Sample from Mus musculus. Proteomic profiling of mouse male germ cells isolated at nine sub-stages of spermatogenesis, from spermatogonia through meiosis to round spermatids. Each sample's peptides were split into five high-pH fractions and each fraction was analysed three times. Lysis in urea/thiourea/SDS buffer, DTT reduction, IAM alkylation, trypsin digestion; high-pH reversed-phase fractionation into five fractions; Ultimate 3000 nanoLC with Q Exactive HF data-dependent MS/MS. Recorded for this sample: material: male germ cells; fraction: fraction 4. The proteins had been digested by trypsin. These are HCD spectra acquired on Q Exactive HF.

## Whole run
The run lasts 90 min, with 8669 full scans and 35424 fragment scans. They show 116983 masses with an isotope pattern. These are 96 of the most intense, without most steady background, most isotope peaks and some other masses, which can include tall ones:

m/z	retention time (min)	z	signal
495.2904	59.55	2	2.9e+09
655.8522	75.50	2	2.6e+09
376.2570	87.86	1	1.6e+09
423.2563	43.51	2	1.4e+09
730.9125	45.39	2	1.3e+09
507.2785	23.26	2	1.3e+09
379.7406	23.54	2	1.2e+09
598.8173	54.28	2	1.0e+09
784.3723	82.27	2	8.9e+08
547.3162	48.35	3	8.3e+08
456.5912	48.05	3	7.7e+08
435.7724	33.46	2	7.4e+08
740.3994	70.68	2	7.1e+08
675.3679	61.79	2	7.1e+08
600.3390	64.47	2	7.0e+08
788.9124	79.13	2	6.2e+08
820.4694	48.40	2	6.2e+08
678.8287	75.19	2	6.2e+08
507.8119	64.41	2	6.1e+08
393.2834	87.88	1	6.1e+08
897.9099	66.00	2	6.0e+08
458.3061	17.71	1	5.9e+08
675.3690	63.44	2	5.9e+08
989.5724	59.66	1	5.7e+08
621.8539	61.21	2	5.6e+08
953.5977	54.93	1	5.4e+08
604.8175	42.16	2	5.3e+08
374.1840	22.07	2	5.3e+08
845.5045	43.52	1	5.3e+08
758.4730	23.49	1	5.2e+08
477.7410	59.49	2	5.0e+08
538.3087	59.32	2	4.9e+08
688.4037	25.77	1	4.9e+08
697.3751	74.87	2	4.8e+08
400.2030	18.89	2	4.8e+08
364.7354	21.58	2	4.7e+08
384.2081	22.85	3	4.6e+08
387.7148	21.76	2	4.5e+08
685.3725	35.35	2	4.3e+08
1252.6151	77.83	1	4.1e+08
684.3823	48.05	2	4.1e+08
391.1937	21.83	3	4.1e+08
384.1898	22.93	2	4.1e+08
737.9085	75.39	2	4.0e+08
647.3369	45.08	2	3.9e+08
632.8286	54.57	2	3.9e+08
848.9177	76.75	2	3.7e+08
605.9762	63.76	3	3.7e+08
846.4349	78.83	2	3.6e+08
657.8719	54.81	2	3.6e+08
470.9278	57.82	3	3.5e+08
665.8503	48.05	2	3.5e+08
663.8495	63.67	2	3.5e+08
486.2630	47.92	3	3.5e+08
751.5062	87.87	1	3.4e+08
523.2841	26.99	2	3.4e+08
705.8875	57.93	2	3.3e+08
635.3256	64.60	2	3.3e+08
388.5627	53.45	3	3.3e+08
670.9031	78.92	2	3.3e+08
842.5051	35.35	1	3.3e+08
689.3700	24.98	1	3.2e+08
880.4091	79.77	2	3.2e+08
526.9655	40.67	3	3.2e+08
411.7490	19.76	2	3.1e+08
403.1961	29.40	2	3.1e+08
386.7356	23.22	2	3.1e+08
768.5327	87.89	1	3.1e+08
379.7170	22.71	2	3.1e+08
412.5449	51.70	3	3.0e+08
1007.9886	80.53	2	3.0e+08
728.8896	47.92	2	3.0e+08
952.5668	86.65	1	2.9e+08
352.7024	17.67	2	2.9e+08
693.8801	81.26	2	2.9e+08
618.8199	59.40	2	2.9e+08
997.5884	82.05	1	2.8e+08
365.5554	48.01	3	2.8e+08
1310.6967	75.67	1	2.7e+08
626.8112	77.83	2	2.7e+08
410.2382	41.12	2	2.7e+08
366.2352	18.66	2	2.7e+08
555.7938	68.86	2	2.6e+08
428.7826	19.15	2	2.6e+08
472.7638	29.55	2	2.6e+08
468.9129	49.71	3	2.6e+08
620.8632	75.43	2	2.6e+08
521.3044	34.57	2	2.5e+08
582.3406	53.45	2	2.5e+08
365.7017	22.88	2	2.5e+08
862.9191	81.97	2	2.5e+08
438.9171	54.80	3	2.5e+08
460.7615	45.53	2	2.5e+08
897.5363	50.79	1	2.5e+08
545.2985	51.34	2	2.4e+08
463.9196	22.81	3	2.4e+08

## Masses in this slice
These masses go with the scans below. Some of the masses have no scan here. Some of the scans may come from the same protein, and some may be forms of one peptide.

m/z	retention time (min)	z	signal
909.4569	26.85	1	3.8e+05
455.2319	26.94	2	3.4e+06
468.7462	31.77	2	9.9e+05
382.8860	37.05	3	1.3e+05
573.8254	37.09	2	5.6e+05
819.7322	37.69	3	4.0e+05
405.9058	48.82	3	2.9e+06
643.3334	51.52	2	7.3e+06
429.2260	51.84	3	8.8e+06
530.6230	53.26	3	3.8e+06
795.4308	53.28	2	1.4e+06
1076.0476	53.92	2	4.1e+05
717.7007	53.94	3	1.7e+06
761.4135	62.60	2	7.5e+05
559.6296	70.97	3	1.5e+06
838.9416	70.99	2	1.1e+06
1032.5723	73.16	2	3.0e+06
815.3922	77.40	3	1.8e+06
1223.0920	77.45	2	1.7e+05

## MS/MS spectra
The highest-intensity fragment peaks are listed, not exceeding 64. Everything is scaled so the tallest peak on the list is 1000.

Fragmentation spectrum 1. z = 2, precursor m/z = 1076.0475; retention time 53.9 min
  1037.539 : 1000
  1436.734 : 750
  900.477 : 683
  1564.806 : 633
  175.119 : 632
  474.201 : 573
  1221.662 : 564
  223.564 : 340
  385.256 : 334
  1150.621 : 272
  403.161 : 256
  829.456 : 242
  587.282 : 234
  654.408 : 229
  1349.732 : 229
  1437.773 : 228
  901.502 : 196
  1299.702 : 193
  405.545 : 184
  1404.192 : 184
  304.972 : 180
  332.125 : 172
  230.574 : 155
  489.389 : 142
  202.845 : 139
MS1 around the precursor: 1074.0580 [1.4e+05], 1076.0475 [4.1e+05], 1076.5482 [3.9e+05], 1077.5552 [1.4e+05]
Leading candidate: AAMEALQSQALHATSQQPLR
Certainty: secure, 99%
Labelled peaks:
  175.119 y1
  332.125 int(AME)
  385.256 y3
  403.161 b4
  474.201 b5
  587.282 b6
  829.456 y7
  900.477 y8
  1037.539 y9
  1150.621 y10
  1221.662 y11
  1349.732 y12
  1436.734 y13
  1564.806 y14

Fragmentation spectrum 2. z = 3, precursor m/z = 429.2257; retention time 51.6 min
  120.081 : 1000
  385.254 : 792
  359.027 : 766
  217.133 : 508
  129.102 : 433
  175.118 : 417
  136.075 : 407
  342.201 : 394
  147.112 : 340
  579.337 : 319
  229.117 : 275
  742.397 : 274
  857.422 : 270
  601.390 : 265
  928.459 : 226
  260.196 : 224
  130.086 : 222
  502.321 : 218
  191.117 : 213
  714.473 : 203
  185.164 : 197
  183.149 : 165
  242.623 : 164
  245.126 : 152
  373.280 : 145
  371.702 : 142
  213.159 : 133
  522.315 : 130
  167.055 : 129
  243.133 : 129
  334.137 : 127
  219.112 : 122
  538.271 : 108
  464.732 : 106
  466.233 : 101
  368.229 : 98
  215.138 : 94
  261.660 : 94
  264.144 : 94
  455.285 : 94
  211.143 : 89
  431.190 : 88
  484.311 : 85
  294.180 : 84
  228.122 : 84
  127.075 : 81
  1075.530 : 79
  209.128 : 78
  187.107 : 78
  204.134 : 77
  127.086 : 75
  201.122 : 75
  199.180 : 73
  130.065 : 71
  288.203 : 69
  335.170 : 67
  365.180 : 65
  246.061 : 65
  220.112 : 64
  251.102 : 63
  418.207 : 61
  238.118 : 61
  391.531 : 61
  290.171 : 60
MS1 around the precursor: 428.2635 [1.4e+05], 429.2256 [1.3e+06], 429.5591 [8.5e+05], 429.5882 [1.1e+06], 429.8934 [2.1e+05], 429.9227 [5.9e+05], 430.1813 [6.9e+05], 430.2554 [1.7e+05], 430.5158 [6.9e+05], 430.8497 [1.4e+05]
Leading candidate: LPFADYGHPLR
Certainty: secure, 99%
Labelled peaks:
  120.081 Imm-F
  136.075 Imm-Y
  175.118 y1
  183.149 a2
  191.117 int(FA-CO)
  211.143 b2
  217.133 int(PF-CO)
  219.112 int(FA)
  245.126 int(PF)
  261.660 y4^2+
  288.203 y2
  290.171 y5^2+
  334.137 int(FAD)
  368.229 y3-NH3
  371.702 y6^2+
  385.254 y3
  391.531 y10^3+
  431.190 int(PFAD)
  464.732 y8^2+
  522.315 y4
  538.271 y9^2+
  579.337 y5
  742.397 y6
  857.422 y7
  928.459 y8
  1075.530 y9

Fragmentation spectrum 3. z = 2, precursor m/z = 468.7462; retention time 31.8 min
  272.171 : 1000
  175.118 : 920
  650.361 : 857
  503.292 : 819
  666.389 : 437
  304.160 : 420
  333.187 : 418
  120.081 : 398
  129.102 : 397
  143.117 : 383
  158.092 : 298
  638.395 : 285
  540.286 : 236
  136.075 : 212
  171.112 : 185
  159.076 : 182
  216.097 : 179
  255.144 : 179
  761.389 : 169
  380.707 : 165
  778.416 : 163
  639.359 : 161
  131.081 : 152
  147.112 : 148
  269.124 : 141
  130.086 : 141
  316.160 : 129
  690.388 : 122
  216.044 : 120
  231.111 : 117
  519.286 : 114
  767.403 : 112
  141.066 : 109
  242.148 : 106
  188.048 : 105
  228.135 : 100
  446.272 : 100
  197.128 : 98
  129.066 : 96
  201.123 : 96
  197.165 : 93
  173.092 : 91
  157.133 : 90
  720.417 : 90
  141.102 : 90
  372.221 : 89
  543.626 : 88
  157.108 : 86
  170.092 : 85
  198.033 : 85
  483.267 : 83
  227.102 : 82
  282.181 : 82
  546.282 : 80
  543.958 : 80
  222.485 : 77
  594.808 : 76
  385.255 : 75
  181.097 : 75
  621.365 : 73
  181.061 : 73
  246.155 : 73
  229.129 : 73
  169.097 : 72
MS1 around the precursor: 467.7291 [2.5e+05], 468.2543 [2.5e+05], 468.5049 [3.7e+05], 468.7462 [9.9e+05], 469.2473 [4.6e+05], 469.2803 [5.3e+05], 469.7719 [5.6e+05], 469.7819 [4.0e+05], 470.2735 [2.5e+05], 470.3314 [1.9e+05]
Leading candidate: ASQFGISAR
Certainty: secure, 99%
Labelled peaks:
  120.081 Imm-F
  131.081 a2
  141.066 b2-H2O
  143.117 int(GI-CO)
  157.108 y1-H2O
  158.092 y1-NH3
  159.076 b2
  171.112 int(GI)
  175.118 y1
  201.123 int(IS)
  216.097 int(SQ)
  229.129 y2-NH3
  246.155 y2
  269.124 b3-H2O
  316.160 y3-NH3
  333.187 y3
  380.707 y7-H2O^2+
  446.272 y4
  503.292 y5
  650.361 y6
  761.389 y7-NH3
  778.416 y7

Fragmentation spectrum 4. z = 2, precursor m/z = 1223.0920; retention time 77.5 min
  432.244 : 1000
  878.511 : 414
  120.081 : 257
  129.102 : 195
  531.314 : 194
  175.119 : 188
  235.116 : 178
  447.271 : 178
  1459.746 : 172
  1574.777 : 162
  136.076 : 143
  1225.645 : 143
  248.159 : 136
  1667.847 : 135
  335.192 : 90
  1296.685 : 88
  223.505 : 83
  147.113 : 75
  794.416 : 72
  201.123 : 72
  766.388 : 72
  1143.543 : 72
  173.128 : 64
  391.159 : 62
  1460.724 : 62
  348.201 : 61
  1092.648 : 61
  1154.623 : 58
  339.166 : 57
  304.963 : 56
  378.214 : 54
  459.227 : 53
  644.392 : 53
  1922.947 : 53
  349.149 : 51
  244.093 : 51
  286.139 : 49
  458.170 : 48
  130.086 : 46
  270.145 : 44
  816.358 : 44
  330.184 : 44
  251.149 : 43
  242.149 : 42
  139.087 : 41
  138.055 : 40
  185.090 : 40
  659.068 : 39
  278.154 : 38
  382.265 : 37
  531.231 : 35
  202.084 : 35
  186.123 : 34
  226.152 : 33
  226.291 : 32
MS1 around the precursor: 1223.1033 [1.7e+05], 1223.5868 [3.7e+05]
Leading candidate: LSSSFSNFDYAAFEPHIVPSTK selected as M+1
Certainty: secure, 99%
Labelled peaks:
  120.081 Imm-F
  129.102 y1-H2O
  130.086 y1-NH3
  136.076 Imm-Y
  147.113 y1
  173.128 a2
  185.090 int(PS)
  201.123 b2
  202.084 int(SN)
  235.116 int(PH)
  248.159 y2
  251.149 int(HI)
  270.145 b3-H2O
  286.139 int(PST)
  335.192 y3
  348.201 int(PHI)
  349.149 int(FSN)
  432.244 y4
  447.271 int(PHIV)
  531.314 y5
  644.392 y6
  878.511 y8
  1154.623 y10
  1225.645 y11
  1296.685 y12
  1459.746 y13
  1574.777 y14
  1922.947 y17

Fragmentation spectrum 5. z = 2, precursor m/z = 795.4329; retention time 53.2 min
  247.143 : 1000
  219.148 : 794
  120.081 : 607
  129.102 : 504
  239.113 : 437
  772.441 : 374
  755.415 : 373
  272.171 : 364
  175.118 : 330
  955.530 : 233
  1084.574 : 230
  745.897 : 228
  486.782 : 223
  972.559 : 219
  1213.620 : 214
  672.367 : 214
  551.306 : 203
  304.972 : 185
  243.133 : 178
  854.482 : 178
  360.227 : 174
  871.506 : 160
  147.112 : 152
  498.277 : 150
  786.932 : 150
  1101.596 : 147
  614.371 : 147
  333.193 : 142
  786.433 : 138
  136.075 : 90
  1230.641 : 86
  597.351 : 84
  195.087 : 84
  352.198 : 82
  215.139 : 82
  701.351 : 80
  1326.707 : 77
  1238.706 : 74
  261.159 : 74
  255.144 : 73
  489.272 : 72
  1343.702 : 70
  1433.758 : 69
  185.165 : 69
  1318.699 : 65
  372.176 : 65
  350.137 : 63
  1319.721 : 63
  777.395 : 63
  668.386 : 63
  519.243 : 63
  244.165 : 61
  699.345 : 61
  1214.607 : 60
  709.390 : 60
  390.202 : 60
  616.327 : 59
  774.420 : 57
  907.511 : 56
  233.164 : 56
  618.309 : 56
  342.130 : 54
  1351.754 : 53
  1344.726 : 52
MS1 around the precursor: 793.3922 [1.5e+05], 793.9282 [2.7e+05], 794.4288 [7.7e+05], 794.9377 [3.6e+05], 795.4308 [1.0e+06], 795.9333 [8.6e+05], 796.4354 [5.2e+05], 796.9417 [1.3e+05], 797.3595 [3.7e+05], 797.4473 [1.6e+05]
Leading candidate: VFLEETVSAVSRPR
Certainty: secure, 99%
Labelled peaks:
  120.081 Imm-F
  175.118 y1
  215.139 int(LE-CO)
  219.148 a2
  233.164 int(FL-CO)
  243.133 int(LE)
  247.143 b2
  255.144 y2-NH3
  261.159 int(FL)
  272.171 y2
  360.227 b3
  372.176 int(LEE)
  390.202 int(FLE)
  486.782 y9^2+
  489.272 b4
  498.277 y4-NH3
  519.243 int(FLEE)
  551.306 y10^2+
  597.351 y5-NH3
  614.371 y5
  618.309 b5
  668.386 y6-NH3
  672.367 y12^2+
  701.351 b6-H2O
  745.897 y13^2+
  755.415 y7-NH3
  772.441 y7
  786.433 p-H2O^2+
  786.932 p-H2O^2+ 13C
  854.482 y8-NH3
  871.506 y8
  955.530 y9-NH3
  972.559 y9
  1084.574 y10-NH3
  1101.596 y10
  1213.620 y11-NH3
  1230.641 y11
  1318.699 b12
  1326.707 y12-NH3

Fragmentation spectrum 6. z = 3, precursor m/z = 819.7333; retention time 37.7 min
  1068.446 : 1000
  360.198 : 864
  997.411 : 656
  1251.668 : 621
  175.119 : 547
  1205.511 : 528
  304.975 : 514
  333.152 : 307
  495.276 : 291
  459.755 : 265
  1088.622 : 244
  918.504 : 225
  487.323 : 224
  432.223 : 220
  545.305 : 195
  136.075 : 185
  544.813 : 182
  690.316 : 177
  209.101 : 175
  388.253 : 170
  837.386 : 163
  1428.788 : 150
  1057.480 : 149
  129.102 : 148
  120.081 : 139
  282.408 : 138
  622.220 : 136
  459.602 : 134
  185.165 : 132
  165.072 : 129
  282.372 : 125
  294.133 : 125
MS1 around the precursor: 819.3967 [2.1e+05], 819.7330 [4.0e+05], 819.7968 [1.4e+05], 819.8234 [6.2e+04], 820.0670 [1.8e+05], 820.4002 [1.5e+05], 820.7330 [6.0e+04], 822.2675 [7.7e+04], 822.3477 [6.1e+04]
Leading candidate: LVVRPHTDAVYHAC(cam)FSQDGQR selected as M+1
Certainty: secure, 99%
Labelled peaks:
  120.081 Imm-F
  136.075 Imm-Y
  175.119 y1
  185.165 a2
  209.101 int(HA)
  360.198 y3
  459.755 b8^2+
  495.276 b9^2+
  544.813 b10^2+
  690.316 y6
  837.386 y7
  918.504 b8
  997.411 y8
  1068.446 y9
  1088.622 b10
  1205.511 y10
  1251.668 b11

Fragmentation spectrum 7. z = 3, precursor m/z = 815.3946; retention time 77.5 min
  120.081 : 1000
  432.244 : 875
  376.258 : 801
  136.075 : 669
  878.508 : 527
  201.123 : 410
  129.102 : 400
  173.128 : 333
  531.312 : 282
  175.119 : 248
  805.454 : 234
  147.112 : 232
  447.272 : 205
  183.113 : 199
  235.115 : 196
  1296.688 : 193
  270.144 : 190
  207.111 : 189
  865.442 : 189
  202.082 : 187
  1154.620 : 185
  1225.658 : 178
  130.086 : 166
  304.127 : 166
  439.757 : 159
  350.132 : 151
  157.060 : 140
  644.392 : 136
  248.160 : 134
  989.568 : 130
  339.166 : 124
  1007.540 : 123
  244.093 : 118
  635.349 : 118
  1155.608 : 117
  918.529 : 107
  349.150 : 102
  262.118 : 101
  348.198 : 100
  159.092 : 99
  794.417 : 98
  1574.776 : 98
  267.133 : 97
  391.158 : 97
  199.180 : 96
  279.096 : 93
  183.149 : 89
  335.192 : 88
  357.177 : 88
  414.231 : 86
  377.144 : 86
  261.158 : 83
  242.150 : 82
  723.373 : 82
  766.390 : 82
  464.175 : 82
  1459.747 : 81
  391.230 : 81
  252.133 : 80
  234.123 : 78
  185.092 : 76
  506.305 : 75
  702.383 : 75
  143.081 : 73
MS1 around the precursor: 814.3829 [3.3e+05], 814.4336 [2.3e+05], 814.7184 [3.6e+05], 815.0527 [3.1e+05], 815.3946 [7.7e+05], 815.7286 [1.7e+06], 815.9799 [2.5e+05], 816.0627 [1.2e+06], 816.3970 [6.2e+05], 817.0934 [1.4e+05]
Leading candidate: LSSSFSNFDYAAFEPHIVPSTK
Certainty: secure, 99%
Labelled peaks:
  120.081 Imm-F
  129.102 y1-H2O
  130.086 y1-NH3
  136.075 Imm-Y
  143.081 int(AA)
  147.112 y1
  159.092 y3-H2O^2+
  173.128 a2
  183.113 b2-H2O
  185.092 int(PS)
  201.123 b2
  202.082 int(SN)
  234.123 int(NF-CO)
  248.160 y2
  262.118 int(NF)
  270.144 b3-H2O
  279.096 int(DY)
  335.192 y3
  349.150 int(FSN)
  350.132 int(DYA)
  357.177 b4-H2O
  377.144 int(NFD)
  391.230 y7^2+
  414.231 y4-H2O
  432.244 y4
  439.757 y8^2+
  447.272 int(PHIV)
  464.175 int(SNFD)
  531.312 y5
  644.392 y6
  878.508 y8
  1007.540 y9
  1154.620 y10
  1225.658 y11
  1296.688 y12
  1459.747 y13
  1574.776 y14

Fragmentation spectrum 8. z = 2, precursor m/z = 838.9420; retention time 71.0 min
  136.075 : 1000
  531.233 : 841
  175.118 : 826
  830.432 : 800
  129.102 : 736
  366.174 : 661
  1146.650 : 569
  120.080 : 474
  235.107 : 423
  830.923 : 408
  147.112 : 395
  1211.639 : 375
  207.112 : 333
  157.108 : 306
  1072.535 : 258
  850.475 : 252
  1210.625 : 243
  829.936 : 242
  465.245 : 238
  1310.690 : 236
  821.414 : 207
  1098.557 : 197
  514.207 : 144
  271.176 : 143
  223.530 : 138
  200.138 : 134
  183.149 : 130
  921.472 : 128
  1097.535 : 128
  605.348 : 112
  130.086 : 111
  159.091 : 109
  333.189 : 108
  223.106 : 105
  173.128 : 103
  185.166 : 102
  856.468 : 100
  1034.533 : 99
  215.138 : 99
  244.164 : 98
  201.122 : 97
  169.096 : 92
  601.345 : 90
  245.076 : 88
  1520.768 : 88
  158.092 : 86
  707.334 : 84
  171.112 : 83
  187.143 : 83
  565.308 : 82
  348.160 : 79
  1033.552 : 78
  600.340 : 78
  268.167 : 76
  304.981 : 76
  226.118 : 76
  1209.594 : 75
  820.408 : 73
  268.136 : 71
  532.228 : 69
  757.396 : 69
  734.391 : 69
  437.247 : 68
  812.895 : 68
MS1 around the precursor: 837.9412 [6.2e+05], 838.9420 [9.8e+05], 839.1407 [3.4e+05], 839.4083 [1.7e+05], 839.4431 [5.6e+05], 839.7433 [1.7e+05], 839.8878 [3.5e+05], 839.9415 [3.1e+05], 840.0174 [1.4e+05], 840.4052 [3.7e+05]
Leading candidate: RQMDIIVSEVSMIR
Certainty: secure, 99%
Labelled peaks:
  157.108 y1-H2O
  158.092 y1-NH3
  175.118 y1
  268.136 b2-NH3
  271.176 y2-NH3
  514.207 b4-NH3
  531.233 b4
  565.308 y10-NH3^2+
  605.348 y5
  734.391 y6
  757.396 b6
  821.414 y7
  829.936 p-H2O^2+
  830.432 p-NH3^2+
  856.468 b7
  1033.552 y9
  1072.535 b9
  1146.650 y10
  1520.768 y13

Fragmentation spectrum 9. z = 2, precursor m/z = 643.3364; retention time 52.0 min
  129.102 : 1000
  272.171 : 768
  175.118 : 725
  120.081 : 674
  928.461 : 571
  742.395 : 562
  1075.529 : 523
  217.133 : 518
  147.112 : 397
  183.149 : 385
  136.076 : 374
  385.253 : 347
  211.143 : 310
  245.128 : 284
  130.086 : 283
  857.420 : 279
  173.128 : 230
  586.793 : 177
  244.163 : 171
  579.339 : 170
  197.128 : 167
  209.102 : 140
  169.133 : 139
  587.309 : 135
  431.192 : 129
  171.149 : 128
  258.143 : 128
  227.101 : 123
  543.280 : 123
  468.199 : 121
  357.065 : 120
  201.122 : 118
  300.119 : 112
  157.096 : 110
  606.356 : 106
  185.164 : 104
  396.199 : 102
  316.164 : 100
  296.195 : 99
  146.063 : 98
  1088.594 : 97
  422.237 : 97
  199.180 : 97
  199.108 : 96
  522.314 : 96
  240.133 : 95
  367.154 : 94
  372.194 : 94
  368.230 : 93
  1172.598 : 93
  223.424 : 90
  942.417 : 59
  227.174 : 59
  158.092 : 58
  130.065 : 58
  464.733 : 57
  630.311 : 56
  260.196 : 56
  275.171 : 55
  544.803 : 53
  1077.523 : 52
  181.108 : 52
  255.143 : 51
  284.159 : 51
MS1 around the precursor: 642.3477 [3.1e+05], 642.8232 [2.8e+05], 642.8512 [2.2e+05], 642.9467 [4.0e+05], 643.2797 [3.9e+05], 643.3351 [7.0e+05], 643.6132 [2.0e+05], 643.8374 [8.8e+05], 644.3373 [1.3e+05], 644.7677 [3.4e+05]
Same neutral mass as scan 2, in a different charge state and at about the same time. The peaks in common include scan 2's y3, y4, y5, y6, y7, y8, y8^2+ and y9.
Leading candidate: LPFADYGHPLR
Certainty: secure, 99%
Labelled peaks:
  120.081 Imm-F
  136.076 Imm-Y
  158.092 y1-NH3
  175.118 y1
  183.149 a2
  211.143 b2
  217.133 int(PF-CO)
  245.128 int(PF)
  316.164 int(PFA)
  368.230 y3-NH3
  385.253 y3
  431.192 int(PFAD)
  464.733 y8^2+
  522.314 y4
  579.339 y5
  586.793 y10^2+
  742.395 y6
  857.420 y7
  928.461 y8
  1075.529 y9

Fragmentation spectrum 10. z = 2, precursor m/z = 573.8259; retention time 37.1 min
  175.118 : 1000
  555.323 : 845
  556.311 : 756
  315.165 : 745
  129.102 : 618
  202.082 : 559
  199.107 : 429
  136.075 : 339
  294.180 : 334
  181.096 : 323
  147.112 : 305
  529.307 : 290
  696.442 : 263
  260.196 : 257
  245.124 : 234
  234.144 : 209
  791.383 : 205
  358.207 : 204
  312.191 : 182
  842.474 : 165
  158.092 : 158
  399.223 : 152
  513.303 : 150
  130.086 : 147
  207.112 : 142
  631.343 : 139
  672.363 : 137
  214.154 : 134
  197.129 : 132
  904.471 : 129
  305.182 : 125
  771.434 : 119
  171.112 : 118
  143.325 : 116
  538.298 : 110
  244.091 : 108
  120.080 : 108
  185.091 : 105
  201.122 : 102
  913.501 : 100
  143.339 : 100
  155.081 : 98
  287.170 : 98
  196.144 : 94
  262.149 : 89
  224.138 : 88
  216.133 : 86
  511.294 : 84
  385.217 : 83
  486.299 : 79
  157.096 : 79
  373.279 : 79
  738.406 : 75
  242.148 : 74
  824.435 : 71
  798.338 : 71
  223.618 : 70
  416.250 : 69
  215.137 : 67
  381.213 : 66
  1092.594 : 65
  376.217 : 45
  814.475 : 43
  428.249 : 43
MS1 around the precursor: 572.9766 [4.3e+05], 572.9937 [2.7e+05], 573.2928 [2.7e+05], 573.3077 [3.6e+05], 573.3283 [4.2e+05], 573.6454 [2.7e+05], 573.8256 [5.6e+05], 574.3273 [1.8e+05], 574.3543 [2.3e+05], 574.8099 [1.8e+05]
Leading candidate: RLDLSSVAASK
Certainty: secure, 99%
Labelled peaks:
  129.102 y1-H2O
  130.086 y1-NH3
  147.112 y1
  216.133 y2-H2O
  234.144 y2
  287.170 y3-H2O
  305.182 y3
  358.207 y4-H2O
  376.217 y4
  385.217 b3
  631.343 y7-H2O
  672.363 b6
  771.434 b7
  814.475 a8
  842.474 b8
  913.501 b9

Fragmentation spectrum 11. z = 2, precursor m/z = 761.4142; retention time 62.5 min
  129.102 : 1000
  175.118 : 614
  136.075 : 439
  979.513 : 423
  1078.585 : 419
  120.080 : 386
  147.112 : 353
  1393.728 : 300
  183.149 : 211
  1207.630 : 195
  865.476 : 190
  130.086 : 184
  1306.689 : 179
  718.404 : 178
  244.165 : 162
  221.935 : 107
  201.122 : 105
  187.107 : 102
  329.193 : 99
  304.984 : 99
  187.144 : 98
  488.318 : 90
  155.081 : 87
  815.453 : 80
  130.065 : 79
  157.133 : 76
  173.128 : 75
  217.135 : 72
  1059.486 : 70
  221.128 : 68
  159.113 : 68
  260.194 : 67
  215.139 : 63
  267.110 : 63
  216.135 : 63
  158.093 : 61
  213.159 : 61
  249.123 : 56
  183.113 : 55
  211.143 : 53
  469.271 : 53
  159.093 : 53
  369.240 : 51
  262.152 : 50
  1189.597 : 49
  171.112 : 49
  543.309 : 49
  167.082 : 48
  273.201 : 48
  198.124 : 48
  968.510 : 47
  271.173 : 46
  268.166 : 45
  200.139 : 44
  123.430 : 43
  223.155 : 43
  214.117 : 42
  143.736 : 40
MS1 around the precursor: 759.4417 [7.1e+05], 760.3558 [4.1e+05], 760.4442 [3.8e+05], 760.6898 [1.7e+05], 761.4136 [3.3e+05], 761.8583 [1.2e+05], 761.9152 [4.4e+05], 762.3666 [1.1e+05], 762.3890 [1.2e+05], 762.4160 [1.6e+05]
Leading candidate: KSVEVNFTESLLR
Certainty: secure, 99%
Labelled peaks:
  120.080 Imm-F
  158.093 y1-NH3
  159.113 int(SV-CO)
  173.128 int(SL-CO)
  175.118 y1
  183.113 int(SL-H2O)
  187.107 int(SV)
  198.124 b2-H2O
  201.122 int(SL)
  214.117 int(VN)
  216.135 b2
  221.128 int(FT-CO)
  249.123 int(FT)
  271.173 y2-NH3
  488.318 y4
  543.309 b5
  718.404 y6
  865.476 y7
  979.513 y8
  1078.585 y9
  1207.630 y10
  1306.689 y11
  1393.728 y12

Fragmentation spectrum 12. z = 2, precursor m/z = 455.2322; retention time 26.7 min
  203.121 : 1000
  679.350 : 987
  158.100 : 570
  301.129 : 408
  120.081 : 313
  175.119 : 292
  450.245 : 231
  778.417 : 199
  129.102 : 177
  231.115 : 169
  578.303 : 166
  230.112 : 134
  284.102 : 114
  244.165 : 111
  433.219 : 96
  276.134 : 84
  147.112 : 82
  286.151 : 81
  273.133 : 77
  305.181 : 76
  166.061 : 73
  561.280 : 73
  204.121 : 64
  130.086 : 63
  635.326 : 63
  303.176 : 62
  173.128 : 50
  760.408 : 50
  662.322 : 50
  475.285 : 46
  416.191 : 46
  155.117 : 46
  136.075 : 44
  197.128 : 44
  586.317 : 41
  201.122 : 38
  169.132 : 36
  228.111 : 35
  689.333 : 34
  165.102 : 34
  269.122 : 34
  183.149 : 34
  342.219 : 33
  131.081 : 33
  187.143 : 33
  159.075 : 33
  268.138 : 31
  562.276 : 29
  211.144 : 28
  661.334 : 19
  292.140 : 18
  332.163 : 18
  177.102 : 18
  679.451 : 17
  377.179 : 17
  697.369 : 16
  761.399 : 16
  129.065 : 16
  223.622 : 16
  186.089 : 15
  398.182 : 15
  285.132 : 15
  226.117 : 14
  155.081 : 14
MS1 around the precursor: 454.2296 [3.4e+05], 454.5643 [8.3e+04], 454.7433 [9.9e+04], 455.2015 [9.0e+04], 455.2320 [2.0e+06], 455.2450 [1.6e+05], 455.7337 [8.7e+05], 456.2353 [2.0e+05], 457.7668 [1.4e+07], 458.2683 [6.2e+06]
Leading candidate: MVTQFQR
Certainty: secure, 99%
Labelled peaks:
  120.081 Imm-F
  173.128 int(VT-CO)
  175.119 y1
  201.122 int(VT)
  203.121 a2
  230.112 int(TQ)
  231.115 b2
  276.134 int(QF)
  286.151 y2-NH3
  303.176 y2
  332.163 b3
  377.179 int(TQF)
  433.219 y3-NH3
  450.245 y3
  561.280 y4-NH3
  578.303 y4
  661.334 y5-H2O
  662.322 y5-NH3
  679.350 y5
  760.408 y6-H2O
  761.399 y6-NH3
  778.417 y6

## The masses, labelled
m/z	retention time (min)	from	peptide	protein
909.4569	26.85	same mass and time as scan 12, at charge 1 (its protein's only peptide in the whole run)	MVTQFQR	Apaf1 (rests on one peptide)
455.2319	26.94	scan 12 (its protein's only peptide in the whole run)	MVTQFQR	Apaf1 (rests on one peptide)
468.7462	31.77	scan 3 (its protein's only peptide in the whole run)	ASQFGISAR	Zfyve9 (rests on one peptide)
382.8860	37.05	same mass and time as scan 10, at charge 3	RLDLSSVAASK	Tonsl
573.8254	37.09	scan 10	RLDLSSVAASK	Tonsl
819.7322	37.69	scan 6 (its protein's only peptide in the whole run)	LVVRPHTDAVYHAC(cam)FSQDGQR selected as M+1	Apaf1 (rests on one peptide)
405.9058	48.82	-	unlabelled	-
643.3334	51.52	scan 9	LPFADYGHPLR	Dmrtb1
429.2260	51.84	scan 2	LPFADYGHPLR	Dmrtb1
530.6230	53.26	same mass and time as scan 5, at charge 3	VFLEETVSAVSRPR	Tonsl
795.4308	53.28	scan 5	VFLEETVSAVSRPR	Tonsl
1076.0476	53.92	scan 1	AAMEALQSQALHATSQQPLR	Septin8
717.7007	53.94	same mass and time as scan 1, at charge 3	AAMEALQSQALHATSQQPLR	Septin8
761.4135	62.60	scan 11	KSVEVNFTESLLR	Pdcd10
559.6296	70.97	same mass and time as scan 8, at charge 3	RQMDIIVSEVSMIR	Polr2b
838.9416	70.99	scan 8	RQMDIIVSEVSMIR	Polr2b
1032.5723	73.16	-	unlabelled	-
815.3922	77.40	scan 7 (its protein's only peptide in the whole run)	LSSSFSNFDYAAFEPHIVPSTK	Surf2 (rests on one peptide)
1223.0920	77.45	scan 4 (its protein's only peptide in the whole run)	LSSSFSNFDYAAFEPHIVPSTK selected as M+1	Surf2 (rests on one peptide)

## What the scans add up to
- Scans 5 and 10: 2 peptides of Tonsoku-like protein (Tonsl, Q6NZL6). These scans cover residues 719-732 and 1209-1219 of its 1363 residues.
- Scans 6 and 12: 2 peptides of Apoptotic protease-activating factor 1 (Apaf1, O88879). These scans cover residues 460-466 and 609-629 of its 1249 residues.